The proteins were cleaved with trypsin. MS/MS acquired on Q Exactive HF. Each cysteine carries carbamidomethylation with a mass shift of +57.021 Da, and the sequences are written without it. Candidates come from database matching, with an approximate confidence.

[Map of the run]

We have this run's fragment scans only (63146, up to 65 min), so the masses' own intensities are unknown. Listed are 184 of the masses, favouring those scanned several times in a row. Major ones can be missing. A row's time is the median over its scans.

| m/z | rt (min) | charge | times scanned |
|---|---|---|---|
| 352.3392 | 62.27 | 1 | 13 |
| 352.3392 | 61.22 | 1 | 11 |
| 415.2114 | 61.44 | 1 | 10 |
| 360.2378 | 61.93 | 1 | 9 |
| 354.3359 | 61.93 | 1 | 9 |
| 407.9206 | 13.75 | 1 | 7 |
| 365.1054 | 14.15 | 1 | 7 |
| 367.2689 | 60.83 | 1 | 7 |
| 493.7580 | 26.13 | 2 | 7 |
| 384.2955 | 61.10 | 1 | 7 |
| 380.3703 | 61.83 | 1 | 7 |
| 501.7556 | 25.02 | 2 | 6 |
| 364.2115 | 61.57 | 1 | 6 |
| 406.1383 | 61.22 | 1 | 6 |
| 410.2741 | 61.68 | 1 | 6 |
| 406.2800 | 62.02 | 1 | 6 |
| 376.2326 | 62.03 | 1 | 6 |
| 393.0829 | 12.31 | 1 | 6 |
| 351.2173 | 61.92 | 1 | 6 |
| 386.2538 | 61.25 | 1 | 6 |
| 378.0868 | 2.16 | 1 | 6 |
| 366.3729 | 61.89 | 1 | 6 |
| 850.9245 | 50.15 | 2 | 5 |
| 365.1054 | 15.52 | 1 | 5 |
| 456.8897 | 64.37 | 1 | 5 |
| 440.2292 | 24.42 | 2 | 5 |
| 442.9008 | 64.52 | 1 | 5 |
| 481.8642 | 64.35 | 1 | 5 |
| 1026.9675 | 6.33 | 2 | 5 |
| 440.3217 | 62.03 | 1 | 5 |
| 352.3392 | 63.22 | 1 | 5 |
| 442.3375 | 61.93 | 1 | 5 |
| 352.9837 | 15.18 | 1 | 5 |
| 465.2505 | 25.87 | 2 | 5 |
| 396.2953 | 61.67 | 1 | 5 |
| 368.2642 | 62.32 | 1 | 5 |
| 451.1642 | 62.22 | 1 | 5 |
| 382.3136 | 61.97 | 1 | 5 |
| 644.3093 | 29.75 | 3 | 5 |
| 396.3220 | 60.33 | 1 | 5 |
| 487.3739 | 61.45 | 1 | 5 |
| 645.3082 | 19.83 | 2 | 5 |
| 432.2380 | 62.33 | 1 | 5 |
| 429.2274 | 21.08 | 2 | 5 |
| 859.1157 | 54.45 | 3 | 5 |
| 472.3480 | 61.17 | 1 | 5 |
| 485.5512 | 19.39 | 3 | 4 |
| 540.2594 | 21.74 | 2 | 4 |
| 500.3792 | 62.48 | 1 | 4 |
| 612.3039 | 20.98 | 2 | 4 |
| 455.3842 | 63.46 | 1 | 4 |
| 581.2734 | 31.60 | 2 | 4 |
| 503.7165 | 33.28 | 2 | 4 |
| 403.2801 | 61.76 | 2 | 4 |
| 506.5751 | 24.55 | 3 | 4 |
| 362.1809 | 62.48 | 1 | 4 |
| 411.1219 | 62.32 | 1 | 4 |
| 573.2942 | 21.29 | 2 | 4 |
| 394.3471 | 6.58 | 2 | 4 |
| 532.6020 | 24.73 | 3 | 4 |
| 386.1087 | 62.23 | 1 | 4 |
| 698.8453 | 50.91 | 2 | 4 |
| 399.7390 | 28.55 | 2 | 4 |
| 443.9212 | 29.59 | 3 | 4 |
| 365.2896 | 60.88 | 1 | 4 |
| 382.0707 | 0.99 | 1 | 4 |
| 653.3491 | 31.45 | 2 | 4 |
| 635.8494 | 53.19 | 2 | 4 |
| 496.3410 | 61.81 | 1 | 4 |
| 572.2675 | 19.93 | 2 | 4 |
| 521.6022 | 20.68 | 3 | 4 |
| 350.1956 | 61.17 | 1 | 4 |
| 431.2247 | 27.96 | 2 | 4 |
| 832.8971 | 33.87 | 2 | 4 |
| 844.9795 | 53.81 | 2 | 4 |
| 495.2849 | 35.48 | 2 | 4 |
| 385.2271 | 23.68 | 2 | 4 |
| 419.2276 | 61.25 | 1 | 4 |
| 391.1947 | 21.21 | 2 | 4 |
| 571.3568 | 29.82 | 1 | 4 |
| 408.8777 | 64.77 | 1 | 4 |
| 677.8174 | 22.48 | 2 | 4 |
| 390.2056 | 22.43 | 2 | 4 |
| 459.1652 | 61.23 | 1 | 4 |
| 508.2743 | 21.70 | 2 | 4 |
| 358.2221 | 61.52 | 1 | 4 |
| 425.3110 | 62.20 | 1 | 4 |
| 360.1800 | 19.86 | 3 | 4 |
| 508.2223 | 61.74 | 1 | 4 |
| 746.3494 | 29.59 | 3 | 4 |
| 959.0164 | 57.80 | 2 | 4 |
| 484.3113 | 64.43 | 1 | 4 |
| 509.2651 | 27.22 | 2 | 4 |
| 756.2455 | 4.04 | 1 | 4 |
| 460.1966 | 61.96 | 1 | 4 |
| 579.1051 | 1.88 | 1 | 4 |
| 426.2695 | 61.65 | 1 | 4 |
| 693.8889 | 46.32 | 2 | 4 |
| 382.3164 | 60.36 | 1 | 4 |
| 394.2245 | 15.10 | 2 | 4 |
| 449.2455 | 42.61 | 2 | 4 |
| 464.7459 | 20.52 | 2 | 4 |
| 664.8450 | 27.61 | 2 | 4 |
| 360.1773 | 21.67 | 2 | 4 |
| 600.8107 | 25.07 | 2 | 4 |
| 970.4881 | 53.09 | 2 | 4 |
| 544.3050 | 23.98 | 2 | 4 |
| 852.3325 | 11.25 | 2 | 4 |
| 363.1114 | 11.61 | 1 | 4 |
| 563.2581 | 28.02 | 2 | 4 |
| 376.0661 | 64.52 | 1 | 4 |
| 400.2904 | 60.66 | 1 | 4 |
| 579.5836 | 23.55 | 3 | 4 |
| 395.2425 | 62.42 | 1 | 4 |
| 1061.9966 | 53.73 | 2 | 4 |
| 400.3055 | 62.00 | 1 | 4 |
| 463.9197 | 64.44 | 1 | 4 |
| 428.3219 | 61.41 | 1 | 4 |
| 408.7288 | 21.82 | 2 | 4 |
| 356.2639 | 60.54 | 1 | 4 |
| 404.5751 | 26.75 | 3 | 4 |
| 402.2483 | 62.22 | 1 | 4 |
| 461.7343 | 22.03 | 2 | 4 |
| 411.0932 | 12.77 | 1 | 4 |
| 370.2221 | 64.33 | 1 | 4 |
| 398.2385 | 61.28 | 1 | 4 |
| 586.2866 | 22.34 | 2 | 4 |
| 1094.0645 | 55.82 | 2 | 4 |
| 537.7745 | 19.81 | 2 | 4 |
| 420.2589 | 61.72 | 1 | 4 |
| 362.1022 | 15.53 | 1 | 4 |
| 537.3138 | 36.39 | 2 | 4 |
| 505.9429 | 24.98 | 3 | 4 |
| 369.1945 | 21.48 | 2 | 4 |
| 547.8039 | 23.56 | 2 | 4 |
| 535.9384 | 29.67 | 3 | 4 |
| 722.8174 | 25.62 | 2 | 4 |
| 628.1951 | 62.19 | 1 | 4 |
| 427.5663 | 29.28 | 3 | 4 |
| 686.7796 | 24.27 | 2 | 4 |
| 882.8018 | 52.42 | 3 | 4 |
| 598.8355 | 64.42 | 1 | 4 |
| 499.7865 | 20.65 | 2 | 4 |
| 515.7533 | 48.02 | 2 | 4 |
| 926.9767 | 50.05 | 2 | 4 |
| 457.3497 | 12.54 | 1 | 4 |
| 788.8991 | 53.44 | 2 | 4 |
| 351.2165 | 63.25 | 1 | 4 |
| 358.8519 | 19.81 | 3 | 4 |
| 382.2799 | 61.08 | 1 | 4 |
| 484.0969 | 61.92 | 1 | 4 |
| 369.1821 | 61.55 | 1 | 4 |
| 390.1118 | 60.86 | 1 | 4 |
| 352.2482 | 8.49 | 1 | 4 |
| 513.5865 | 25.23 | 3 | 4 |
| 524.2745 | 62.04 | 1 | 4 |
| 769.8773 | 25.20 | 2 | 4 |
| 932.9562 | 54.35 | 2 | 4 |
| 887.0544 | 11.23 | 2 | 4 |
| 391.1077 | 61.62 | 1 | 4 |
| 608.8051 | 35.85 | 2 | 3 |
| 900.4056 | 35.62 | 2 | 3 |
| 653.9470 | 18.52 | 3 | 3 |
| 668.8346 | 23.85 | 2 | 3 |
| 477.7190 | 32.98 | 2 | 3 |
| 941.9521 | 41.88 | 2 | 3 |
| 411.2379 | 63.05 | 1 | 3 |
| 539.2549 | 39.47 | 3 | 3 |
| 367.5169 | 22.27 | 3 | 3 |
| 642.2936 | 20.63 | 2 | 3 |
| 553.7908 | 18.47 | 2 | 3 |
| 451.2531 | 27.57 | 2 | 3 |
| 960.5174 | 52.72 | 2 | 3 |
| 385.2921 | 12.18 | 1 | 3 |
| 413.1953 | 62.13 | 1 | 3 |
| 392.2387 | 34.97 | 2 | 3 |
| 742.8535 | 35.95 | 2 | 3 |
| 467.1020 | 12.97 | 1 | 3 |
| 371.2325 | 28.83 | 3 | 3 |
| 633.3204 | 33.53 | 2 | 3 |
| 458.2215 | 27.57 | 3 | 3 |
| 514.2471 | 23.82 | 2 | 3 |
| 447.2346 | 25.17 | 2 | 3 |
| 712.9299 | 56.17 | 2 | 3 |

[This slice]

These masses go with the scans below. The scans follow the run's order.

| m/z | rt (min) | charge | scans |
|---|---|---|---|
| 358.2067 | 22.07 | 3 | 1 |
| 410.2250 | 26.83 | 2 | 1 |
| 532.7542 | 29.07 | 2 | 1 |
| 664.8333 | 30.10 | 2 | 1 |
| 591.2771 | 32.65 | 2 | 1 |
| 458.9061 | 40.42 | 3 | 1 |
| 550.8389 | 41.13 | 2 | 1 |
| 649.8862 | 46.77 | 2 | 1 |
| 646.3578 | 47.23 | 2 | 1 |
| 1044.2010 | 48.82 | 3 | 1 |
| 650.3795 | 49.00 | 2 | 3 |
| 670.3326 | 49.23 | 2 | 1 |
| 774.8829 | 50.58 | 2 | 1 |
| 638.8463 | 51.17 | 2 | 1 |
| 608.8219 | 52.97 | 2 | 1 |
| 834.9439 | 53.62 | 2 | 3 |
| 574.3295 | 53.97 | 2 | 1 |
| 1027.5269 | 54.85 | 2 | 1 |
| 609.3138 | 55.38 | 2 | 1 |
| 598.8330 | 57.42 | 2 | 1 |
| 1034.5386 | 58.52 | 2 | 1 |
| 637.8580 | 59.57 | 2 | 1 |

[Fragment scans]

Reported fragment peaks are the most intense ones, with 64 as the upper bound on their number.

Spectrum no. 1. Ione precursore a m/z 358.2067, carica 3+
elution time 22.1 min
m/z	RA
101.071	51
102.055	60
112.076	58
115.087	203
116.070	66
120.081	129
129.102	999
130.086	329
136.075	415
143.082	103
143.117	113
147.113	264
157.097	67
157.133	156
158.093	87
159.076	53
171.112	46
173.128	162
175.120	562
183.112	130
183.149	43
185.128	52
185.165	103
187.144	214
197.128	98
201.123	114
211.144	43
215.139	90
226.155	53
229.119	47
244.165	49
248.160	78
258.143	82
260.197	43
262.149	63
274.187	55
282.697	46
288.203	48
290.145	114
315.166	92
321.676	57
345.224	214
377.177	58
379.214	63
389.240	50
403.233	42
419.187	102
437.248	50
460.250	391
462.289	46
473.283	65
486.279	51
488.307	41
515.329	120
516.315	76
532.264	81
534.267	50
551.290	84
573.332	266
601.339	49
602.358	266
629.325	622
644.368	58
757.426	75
Peak assignments:
y1: 175.120
y2: 290.145
y3: 419.187
y4: 532.264
y5: 629.325
y5^2: 315.166
y6: 757.426
y6^2: 379.214
y8^2: 486.279
y1-17: 158.093
imm. E: 102.055
ID: TTIKPLEDR - 99%

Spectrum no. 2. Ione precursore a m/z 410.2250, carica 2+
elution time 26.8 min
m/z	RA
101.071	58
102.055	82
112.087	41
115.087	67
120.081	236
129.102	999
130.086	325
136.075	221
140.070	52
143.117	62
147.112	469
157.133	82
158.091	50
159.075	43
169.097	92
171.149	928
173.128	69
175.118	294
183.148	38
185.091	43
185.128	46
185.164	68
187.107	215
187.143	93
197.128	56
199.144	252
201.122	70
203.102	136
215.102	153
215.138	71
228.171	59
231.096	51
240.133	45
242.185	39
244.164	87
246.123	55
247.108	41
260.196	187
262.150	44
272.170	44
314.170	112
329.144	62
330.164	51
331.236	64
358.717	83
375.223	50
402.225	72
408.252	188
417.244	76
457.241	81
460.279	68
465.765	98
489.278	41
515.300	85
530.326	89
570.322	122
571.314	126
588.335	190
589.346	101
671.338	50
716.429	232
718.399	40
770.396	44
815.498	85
Peak assignments:
y1: 147.112
y2: 260.196
y3: 375.223
y5: 589.346
y6: 718.399
b2: 231.096
y1-18: 129.102
y1-17: 130.086
y2-18: 242.185
a2: 203.102
imm. E: 102.055
ID: TETIN[Deamidated]LK - 99%

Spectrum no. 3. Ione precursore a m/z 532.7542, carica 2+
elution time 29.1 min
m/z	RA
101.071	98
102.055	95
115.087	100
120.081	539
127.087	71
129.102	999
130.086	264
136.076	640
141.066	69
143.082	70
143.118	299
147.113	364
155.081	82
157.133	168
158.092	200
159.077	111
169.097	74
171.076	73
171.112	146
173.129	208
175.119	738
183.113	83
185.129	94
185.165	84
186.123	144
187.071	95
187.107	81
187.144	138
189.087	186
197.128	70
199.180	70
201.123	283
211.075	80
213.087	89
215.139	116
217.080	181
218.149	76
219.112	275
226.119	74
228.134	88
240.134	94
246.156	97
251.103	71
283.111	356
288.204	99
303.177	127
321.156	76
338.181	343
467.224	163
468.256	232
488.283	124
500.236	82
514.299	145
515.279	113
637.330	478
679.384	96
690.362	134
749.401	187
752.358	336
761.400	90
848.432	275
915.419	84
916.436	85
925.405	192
Peak assignments:
y1: 175.119
y2: 288.204
y5: 690.362
y6: 761.400
y7: 848.432
b2: 217.080
y1-17: 158.092
a2: 189.087
imm. E: 102.055
ID: SESACELIR - 80%; or other - 20%

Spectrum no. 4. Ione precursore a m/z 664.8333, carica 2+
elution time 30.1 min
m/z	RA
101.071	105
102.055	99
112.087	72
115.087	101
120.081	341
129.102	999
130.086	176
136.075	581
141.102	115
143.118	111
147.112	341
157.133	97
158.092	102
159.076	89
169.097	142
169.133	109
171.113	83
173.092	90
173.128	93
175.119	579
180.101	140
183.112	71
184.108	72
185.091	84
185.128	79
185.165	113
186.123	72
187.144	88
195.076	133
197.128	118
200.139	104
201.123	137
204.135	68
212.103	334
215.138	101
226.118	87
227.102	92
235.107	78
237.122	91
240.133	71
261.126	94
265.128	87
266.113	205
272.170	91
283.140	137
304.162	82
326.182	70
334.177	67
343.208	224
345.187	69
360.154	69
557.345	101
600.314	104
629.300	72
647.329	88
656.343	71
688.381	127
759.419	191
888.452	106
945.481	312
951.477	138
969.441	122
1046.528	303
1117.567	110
Peak assignments:
y1: 175.119
y3: 343.208
y5: 557.345
y6: 688.381
y7: 759.419
y8: 888.452
y9: 945.481
y10: 1046.528
y11: 1117.567
b2: 212.103
b3: 283.140
y1-17: 158.092
y3-17: 326.182
b2-17: 195.076
b3-18: 265.128
b3-17: 266.113
b10-17: 969.441
a2: 184.108
imm. E: 102.055
imm. R-17: 112.087
ID: NPATGEAMTIPAR - 99%

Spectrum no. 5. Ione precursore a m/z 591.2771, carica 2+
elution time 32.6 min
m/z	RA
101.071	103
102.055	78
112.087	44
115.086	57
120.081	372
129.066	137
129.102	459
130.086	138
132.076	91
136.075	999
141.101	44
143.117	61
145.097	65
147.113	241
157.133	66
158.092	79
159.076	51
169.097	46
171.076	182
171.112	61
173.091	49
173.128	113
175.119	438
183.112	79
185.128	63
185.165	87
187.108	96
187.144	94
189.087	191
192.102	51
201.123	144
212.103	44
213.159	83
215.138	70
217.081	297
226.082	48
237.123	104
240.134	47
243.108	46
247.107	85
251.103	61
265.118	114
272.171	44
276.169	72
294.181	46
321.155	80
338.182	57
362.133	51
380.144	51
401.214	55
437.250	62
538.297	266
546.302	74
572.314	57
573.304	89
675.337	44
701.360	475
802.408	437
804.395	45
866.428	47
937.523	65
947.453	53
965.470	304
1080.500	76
Peak assignments:
y1: 175.119
y2: 338.182
y3: 437.250
y4: 538.297
y5: 701.360
y6: 802.408
y7: 965.470
y8: 1080.500
b2: 217.081
b3: 380.144
y1-17: 158.092
y2-17: 321.155
y7-18: 947.453
b3-18: 362.133
a2: 189.087
int TV-28: 173.128
int TV-18: 183.112
int TV: 201.123
int YT-28: 237.123
int YT-18: 247.107
int YT: 265.118
imm. R-17: 112.087
imm. Y: 136.075
ID: TDYTYTVYR - 99%

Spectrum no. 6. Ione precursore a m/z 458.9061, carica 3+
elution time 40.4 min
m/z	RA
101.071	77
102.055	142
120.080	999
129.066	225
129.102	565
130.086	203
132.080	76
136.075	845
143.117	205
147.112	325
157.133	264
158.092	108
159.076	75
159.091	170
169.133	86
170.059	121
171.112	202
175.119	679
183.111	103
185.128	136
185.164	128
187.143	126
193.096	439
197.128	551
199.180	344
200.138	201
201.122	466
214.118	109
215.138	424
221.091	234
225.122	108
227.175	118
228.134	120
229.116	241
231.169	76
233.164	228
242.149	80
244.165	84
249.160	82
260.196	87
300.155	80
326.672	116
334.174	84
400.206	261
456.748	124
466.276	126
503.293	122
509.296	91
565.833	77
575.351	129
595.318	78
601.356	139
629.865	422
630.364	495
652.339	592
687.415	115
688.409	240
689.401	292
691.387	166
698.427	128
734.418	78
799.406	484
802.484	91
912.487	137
Peak assignments:
y1: 175.119
y3: 466.276
y4: 595.318
y5: 652.339
y5^2: 326.672
y6: 799.406
y6^2: 400.206
y7: 912.487
y7^2: 456.748
b3: 300.155
y1-17: 158.092
b2-18: 225.122
a1: 102.055
a2: 215.138
int IGY: 334.174
imm. F: 120.080
imm. Y: 136.075
ID: EIGYLFGQ[Deamidated]YKR - 99%

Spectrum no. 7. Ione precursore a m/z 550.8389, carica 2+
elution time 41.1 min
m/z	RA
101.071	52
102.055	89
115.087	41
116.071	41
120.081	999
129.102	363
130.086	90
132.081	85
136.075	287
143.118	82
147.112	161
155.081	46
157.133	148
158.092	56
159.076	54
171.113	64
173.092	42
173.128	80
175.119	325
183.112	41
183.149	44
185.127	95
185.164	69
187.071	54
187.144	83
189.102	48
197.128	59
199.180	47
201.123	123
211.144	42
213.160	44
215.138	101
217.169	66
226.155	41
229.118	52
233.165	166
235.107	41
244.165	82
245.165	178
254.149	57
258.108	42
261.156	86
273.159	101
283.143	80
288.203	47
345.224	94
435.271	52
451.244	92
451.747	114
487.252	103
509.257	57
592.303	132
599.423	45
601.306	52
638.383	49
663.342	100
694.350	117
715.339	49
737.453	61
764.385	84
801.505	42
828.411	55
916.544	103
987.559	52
Peak assignments:
y1: 175.119
y5: 599.423
y8: 916.544
b2: 185.127
y1-17: 158.092
a2: 157.133
ID: LADTTLLVVR - 90%

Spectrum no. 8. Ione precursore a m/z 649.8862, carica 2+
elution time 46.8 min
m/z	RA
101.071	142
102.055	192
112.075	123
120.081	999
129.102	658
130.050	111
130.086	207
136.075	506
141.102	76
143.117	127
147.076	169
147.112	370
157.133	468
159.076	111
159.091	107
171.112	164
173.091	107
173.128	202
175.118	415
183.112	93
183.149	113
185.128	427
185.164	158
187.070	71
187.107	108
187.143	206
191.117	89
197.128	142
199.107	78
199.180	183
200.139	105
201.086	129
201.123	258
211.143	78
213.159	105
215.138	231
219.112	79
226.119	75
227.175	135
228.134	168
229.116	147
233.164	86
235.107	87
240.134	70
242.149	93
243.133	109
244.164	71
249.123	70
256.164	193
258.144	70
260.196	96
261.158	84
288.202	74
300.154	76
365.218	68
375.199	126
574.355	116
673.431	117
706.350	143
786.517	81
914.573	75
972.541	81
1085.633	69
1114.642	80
Peak assignments:
y1: 147.112
y5: 574.355
y6: 673.431
y7: 786.517
y8: 914.573
y10: 1114.642
b2: 185.128
b3: 256.164
y1-18: 129.102
y1-17: 130.086
a2: 157.133
imm. Q: 101.071
imm. E: 102.055
ID: AIAEQLVNLTVK - 99%

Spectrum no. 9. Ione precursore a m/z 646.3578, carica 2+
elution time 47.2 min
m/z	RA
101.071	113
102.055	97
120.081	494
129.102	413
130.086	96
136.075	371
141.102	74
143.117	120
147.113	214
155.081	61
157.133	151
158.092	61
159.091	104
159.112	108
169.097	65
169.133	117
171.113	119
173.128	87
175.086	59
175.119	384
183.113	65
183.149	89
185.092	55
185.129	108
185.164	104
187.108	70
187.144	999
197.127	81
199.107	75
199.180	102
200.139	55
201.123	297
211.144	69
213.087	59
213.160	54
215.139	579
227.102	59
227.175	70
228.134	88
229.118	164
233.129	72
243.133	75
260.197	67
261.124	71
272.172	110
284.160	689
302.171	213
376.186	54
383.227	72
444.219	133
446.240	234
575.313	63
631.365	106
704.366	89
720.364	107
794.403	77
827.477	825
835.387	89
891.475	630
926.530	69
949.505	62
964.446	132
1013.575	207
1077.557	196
Peak assignments:
y1: 175.119
y2: 272.172
y5: 631.365
y7: 891.475
y7^2: 446.240
b2: 215.139
b3: 302.171
y1-17: 158.092
y7-64: 827.477
y9-64: 1013.575
b2-18: 197.127
b3-18: 284.160
b4-18: 383.227
a2: 187.144
int SV-28: 159.112
int SV-18: 169.097
int LS-28: 173.128
int LS-18: 183.113
int SV: 187.108
int LS: 201.123
int PY-28: 233.129
int PY: 261.124
imm. Y: 136.075
ID: TLSVPYLM[Oxidation]VPR - 99%

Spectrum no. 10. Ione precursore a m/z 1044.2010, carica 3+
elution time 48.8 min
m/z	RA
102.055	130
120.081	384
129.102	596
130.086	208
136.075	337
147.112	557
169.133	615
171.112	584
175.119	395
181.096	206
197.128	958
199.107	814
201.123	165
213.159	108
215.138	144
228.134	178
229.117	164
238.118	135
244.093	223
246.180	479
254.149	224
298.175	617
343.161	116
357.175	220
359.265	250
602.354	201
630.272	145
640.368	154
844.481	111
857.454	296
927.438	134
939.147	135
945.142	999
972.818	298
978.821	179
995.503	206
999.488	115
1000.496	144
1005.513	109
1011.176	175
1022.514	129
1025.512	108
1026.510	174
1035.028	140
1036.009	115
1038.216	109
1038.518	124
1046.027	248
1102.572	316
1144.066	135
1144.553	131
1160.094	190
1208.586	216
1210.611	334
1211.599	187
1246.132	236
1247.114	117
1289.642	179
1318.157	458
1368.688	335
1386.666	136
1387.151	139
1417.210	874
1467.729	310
Peak assignments:
y1: 147.112
y2: 246.180
y3: 359.265
y5: 602.354
y7: 844.481
y15^2: 857.454
y17^2: 995.503
y18^2: 1046.027
y19^2: 1102.572
y20^2: 1160.094
y21^2: 1210.611
y22^2: 1246.132
y23^2: 1289.642
y24^2: 1318.157
y25^2: 1368.688
y26^2: 1417.210
y26^3: 945.142
y27^2: 1467.729
y27^3: 978.821
y28^3: 1011.176
b2: 197.128
b3: 298.175
b10: 927.438
b22^2: 1144.066
b23^2: 1208.586
b26^2: 1386.666
y1-18: 129.102
y1-17: 130.086
b11-18: 1022.514
a2: 169.133
p-17^3: 1038.518
int PT-28: 171.112
int PT-18: 181.096
int PT: 199.107
int DL-28: 201.123
int IV: 213.159
int LT: 215.138
int IN: 228.134
int DL: 229.117
int NE: 244.093
int PTGS: 343.161
int EIN: 357.175
imm. E: 102.055
imm. F: 120.081
ID: VPTPTGSATDLTFEAPRETSVEEINEIVK - 99%

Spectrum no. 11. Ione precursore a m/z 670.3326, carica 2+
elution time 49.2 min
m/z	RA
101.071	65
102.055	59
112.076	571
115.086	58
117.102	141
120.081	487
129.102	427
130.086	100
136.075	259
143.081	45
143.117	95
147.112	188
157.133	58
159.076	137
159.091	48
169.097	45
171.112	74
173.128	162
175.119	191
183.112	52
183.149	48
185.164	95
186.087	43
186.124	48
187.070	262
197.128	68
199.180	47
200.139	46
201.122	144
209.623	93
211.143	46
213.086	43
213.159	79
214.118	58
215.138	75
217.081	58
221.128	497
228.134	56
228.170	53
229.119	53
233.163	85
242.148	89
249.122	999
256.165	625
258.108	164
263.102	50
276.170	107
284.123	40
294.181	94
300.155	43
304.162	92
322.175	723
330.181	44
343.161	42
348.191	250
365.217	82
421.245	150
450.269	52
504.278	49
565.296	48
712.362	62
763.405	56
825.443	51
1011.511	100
Peak assignments:
y1: 147.112
y4: 450.269
y5: 565.296
y6: 712.362
y7: 825.443
y9: 1011.511
b2: 187.070
b3: 258.108
y1-18: 129.102
y1-17: 130.086
y2-18: 228.170
a2: 159.076
imm. E: 102.055
imm. F: 120.081
ID: GEAAGELFDGFVK - 99%

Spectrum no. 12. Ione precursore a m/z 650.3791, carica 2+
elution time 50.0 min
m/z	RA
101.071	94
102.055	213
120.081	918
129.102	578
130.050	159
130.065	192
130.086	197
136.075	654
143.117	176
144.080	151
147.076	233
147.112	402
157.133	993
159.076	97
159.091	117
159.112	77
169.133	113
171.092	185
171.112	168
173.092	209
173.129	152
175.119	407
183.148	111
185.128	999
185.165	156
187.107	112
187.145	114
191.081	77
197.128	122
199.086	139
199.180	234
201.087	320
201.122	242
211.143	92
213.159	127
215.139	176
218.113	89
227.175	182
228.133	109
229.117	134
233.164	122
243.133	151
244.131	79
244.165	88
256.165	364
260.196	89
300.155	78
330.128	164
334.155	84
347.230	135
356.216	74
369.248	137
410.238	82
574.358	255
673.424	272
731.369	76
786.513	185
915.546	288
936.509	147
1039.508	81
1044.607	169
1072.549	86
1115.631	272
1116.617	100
Compared with scan 8, the neutral mass is about 0.99 Da heavier. Recurring here: scan 8's b2, b3, y1, y5, y6 and y7. Moved by the same mass: scan 8's y8 to 915.546, y10 to 1115.631.
Peak assignments:
y1: 147.112
y3: 347.230
y5: 574.358
y6: 673.424
y7: 786.513
y8: 915.546
y9: 1044.607
y10: 1115.631
b2: 185.128
b3: 256.165
y1-18: 129.102
y1-17: 130.086
b9-17: 936.509
a2: 157.133
int AEQ[Deamidated]: 330.128
imm. E: 102.055
ID: AIAEQ[Deamidated]LVNLTVK - 99%

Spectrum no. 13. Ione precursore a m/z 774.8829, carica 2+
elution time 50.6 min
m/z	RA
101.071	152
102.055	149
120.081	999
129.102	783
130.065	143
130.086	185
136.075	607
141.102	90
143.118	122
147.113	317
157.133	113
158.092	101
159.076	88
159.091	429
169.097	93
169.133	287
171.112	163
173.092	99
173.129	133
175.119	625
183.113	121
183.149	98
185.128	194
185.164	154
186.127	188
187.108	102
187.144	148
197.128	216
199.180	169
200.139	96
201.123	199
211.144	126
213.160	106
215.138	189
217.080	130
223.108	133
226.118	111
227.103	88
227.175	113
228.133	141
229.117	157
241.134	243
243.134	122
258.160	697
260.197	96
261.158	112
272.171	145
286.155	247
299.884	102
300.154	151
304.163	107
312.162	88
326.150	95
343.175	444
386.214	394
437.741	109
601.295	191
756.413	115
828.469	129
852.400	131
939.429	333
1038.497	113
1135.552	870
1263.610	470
Peak assignments:
y1: 175.119
y2: 272.171
y3: 386.214
y7: 852.400
y8: 939.429
y9: 1038.497
y10: 1135.552
y12: 1263.610
b2: 286.155
b3: 343.175
y1-17: 158.092
a2: 258.160
int AP-28: 141.102
int AP: 169.097
int PV-28: 169.133
int VS: 187.108
int PV: 197.128
int GAP: 226.118
int VGA: 228.133
imm. F: 120.081
imm. W: 159.091
ID: WVGAPVSGFFDNPR - 99%

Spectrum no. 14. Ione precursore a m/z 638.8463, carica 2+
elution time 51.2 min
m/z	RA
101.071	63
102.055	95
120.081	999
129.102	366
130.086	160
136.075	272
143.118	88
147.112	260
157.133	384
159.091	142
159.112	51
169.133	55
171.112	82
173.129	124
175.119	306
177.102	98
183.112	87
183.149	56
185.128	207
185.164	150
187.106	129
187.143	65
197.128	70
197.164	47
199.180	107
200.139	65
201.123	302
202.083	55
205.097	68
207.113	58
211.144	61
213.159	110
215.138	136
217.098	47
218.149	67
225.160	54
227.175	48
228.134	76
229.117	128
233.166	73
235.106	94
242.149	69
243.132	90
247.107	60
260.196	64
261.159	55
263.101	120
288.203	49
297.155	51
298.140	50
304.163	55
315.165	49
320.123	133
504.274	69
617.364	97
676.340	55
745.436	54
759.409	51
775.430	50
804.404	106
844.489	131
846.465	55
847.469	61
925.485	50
Peak assignments:
y1: 175.119
y2: 304.163
y4: 504.274
y5: 617.364
y7: 844.489
b2: 205.097
b3: 320.123
a2: 177.102
imm. E: 102.055
imm. F: 120.081
ID: FGDINLLLSER - 99%

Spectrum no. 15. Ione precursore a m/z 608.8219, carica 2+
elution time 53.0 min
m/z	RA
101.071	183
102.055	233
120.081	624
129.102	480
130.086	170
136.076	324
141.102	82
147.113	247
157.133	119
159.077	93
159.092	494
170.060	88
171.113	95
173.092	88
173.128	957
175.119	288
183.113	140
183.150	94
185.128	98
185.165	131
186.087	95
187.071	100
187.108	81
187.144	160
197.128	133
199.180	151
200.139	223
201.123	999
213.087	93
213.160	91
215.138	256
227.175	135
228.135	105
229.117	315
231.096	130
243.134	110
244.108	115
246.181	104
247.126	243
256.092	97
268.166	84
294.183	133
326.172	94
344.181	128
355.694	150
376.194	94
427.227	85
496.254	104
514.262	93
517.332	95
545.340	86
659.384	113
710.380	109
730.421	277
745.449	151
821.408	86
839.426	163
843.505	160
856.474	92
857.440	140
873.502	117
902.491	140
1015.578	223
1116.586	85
Peak assignments:
y2: 247.126
b2: 201.123
b6: 514.262
b9: 857.440
y2-18: 229.117
b2-18: 183.113
b6-18: 496.254
b8-18: 710.380
b9-18: 839.426
a2: 173.128
int GAG: 186.087
int VGA: 228.135
int ITE-18: 326.172
int ITE: 344.181
imm. Q: 101.071
imm. E: 102.055
ID: TVGAGQITELID - 90%

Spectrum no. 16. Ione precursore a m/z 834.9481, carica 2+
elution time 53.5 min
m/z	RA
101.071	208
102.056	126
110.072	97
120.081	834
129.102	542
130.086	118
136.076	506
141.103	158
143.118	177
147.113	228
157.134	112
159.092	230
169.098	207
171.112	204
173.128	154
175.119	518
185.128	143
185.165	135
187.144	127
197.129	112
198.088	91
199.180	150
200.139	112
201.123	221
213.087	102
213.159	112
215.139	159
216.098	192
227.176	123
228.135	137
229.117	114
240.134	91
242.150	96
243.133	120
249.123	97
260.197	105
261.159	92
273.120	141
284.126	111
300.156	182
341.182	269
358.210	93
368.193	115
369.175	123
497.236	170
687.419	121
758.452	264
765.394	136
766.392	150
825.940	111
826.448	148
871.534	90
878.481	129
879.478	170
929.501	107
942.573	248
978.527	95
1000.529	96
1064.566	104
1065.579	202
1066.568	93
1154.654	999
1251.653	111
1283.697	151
Peak assignments:
y1: 175.119
y6: 687.419
y7: 758.452
y8: 871.534
y9: 942.573
y11: 1154.654
y12: 1283.697
b2: 216.098
b3: 273.120
b2-18: 198.088
b4-18: 368.193
b4-17: 369.175
b5-18: 497.236
a1: 101.071
p-18^2: 825.940
int PDA: 284.126
int GLE: 300.156
imm. E: 102.056
p-18^2 iso1: 826.448
ID: QSGLEPDALATAILNR - 99%

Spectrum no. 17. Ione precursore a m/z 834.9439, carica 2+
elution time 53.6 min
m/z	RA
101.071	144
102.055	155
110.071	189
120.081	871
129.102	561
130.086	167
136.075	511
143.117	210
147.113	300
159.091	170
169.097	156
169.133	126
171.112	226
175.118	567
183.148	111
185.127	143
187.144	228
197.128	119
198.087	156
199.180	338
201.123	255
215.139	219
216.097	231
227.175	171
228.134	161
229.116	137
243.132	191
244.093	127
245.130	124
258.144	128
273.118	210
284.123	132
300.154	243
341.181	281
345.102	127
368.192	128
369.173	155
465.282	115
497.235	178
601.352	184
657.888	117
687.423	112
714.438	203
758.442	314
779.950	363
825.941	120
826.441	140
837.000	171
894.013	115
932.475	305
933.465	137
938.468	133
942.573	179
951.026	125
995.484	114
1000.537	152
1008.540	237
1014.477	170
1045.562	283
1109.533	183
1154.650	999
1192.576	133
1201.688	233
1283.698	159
The same precursor as scan 16 and at about the same time. The peaks in common include scan 16's b2, b3, y1, y7, y9, y11 and y12.
Peak assignments:
y1: 175.118
y7: 758.442
y9: 942.573
y11: 1154.650
y12: 1283.698
b2: 216.097
b3: 273.118
b2-18: 198.087
b4-18: 368.192
b4-17: 369.173
b5-18: 497.235
a1: 101.071
p-18^2: 825.941
p-17^2: 826.441
int SGL: 258.144
int PDA: 284.123
int GLE: 300.154
imm. E: 102.055
ID: QSGLEPDALATAILNR - 90%

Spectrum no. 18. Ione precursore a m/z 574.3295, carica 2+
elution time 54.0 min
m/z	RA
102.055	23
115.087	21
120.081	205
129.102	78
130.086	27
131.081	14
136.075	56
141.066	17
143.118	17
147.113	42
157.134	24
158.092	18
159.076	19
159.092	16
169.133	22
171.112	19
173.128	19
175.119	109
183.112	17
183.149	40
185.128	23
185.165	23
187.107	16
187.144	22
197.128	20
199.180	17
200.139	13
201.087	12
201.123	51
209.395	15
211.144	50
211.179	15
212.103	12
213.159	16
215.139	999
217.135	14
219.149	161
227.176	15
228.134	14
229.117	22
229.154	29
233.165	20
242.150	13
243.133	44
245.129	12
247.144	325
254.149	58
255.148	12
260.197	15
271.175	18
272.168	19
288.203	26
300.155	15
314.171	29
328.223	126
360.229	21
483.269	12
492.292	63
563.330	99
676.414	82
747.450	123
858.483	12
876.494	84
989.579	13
Peak assignments:
y1: 175.119
y2: 288.203
y4: 492.292
y5: 563.330
y6: 676.414
y7: 747.450
y8: 876.494
y9: 989.579
b2: 159.076
y1-17: 158.092
y2-17: 271.175
y8-18: 858.483
b2-18: 141.066
b3-18: 254.149
a2: 131.081
int LAG: 242.150
int LEA: 314.171
imm. E: 102.055
imm. F: 120.081
ID: GTLEALAGFIR - 99%

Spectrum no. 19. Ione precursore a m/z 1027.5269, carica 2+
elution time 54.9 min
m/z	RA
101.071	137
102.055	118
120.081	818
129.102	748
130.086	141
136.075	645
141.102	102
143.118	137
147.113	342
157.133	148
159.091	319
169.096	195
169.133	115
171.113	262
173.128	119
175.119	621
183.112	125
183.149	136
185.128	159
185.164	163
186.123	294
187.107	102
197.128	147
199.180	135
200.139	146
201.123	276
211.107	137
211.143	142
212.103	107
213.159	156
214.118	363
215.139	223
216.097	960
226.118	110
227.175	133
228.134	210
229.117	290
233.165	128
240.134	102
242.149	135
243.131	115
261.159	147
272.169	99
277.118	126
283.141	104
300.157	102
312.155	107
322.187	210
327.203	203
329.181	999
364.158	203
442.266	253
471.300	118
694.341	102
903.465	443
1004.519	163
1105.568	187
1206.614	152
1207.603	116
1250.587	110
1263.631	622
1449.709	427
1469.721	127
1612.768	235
Peak assignments:
y1: 175.119
y2: 322.187
y8: 903.465
y9: 1004.519
y10: 1105.568
y11: 1206.614
y12: 1263.631
y13: 1449.709
y14: 1612.768
b2: 216.097
b3: 329.181
b4: 442.266
b3-17: 312.155
int GL-28: 143.118
int GL: 171.113
int LL-28: 199.180
int NL-28: 200.139
int PN: 212.103
int LE-28: 215.139
int LL: 227.175
int NL: 228.134
int AGL: 242.149
int LE: 243.131
int EF: 277.118
int PNA: 283.141
int TTP: 300.157
imm. E: 102.055
imm. F: 120.081
imm. Y: 136.075
imm. W: 159.091
ID: TNLLYWGTTTPNAGLEFR - 99%

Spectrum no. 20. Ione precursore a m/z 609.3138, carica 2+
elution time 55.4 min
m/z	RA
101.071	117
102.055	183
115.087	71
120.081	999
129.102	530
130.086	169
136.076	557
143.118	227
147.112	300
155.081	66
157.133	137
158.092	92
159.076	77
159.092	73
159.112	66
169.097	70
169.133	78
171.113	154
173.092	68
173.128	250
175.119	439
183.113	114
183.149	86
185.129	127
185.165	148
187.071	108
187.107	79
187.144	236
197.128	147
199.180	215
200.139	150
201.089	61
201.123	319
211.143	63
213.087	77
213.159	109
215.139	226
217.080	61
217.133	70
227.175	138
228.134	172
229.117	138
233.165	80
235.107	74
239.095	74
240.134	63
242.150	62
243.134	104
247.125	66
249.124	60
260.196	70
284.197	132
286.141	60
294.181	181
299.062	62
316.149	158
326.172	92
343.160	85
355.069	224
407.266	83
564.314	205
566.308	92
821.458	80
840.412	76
Peak assignments:
y2: 247.125
b2: 201.123
y2-18: 229.117
b2-18: 183.113
b3-18: 240.134
b9-18: 840.412
a2: 173.128
imm. E: 102.055
ID: TVGAGQ[Deamidated]ITELID - 35%; or other - 65%

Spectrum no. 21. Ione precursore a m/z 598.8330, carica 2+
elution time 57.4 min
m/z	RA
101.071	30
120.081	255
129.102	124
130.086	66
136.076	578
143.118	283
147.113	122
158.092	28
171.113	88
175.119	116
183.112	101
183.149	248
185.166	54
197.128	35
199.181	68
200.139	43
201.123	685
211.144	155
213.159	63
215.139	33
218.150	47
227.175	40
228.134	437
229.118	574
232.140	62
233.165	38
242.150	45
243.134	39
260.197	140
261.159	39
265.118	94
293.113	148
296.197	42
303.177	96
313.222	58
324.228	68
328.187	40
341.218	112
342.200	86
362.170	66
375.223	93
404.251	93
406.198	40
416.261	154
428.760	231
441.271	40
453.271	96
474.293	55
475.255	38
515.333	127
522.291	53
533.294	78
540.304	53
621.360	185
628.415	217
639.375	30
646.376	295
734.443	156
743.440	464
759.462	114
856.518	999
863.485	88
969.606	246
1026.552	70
Peak assignments:
y1: 147.113
y2: 260.197
y3: 375.223
y4: 474.293
y5: 621.360
y6: 734.443
y7: 863.485
y8: 1026.552
b2: 171.113
y1-18: 129.102
y1-17: 130.086
a2: 143.118
int VDL: 328.187
int FVD: 362.170
int LYE: 406.198
int LFVD: 475.255
imm. F: 120.081
imm. Y: 136.076
ID: GLYELFVDLK - 99%

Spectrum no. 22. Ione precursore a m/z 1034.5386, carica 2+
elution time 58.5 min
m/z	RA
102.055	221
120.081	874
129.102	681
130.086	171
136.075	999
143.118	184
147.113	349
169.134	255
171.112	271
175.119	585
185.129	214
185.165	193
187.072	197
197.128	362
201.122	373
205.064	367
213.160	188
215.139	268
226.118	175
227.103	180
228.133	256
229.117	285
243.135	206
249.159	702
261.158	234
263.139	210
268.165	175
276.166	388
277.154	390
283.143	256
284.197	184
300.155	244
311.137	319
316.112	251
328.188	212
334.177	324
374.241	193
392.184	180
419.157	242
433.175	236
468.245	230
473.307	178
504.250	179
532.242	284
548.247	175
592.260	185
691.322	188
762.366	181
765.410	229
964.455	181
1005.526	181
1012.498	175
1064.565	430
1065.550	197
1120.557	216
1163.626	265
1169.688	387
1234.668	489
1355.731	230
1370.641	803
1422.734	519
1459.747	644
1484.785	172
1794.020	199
Peak assignments:
y1: 147.113
y2: 261.158
y3: 374.241
y4: 473.307
y6: 765.410
y9: 1064.565
y10: 1163.626
y11: 1234.668
b2: 277.154
b5: 592.260
y1-18: 129.102
y1-17: 130.086
y13-17: 1459.747
a2: 249.159
int IAV: 284.197
int LEG: 300.155
int EGE: 316.112
int EVY: 392.184
imm. E: 102.055
imm. Y: 136.075
ID: YLEGEEIAVAEVYEVLNK - 90%

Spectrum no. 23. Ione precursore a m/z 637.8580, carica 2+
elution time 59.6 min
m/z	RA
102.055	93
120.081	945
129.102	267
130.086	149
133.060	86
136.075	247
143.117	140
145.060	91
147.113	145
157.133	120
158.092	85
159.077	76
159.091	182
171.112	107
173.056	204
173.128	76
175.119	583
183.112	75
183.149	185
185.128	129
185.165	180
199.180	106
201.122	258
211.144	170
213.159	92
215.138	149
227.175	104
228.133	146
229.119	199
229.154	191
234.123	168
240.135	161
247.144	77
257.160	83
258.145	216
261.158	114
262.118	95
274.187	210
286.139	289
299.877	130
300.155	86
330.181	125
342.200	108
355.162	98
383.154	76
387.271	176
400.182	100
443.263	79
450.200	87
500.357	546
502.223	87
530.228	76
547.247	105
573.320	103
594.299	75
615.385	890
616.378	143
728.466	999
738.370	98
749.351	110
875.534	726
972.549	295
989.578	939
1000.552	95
Peak assignments:
y1: 175.119
y2: 274.187
y3: 387.271
y4: 500.357
y5: 615.385
y6: 728.466
y7: 875.534
y8: 989.578
b2: 173.056
b3: 286.139
b4: 400.182
b5: 547.247
y1-17: 158.092
y2-17: 257.160
y8-17: 972.549
b4-17: 383.154
b5-17: 530.228
a2: 145.060
a3: 258.145
int GL-28: 143.117
int GL: 171.112
int IV-28: 185.165
int LI-28: 199.180
int LD-28: 201.122
int IV: 213.159
int LI: 227.175
int LN: 228.133
int LD: 229.119
int NF-28: 234.123
int FL: 261.158
int NF: 262.118
int LDL: 342.200
imm. F: 120.081
ID: DGLNFLDLIVR - 99%

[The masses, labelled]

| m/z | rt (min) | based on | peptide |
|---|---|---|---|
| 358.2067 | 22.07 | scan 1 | TTIKPLEDR |
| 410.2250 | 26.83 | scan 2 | TETIN[Deamidated]LK |
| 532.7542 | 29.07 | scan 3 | SESACELIR (uncertain) |
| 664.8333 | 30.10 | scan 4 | NPATGEAMTIPAR |
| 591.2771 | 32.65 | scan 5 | TDYTYTVYR |
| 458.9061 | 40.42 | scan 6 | EIGYLFGQ[Deamidated]YKR |
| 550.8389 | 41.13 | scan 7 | LADTTLLVVR |
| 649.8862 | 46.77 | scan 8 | AIAEQLVNLTVK |
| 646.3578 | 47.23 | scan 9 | TLSVPYLM[Oxidation]VPR |
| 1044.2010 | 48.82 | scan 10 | VPTPTGSATDLTFEAPRETSVEEINEIVK |
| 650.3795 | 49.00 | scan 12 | AIAEQ[Deamidated]LVNLTVK |
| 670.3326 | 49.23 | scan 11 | GEAAGELFDGFVK |
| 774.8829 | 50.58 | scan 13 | WVGAPVSGFFDNPR |
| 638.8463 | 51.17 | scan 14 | FGDINLLLSER |
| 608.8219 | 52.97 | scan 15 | TVGAGQITELID |
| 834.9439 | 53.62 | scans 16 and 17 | QSGLEPDALATAILNR |
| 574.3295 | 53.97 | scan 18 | GTLEALAGFIR |
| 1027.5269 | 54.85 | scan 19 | TNLLYWGTTTPNAGLEFR |
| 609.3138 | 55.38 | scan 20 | TVGAGQ[Deamidated]ITELID (only a guess) |
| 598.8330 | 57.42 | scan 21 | GLYELFVDLK |
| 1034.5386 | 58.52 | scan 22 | YLEGEEIAVAEVYEVLNK |
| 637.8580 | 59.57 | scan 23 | DGLNFLDLIVR |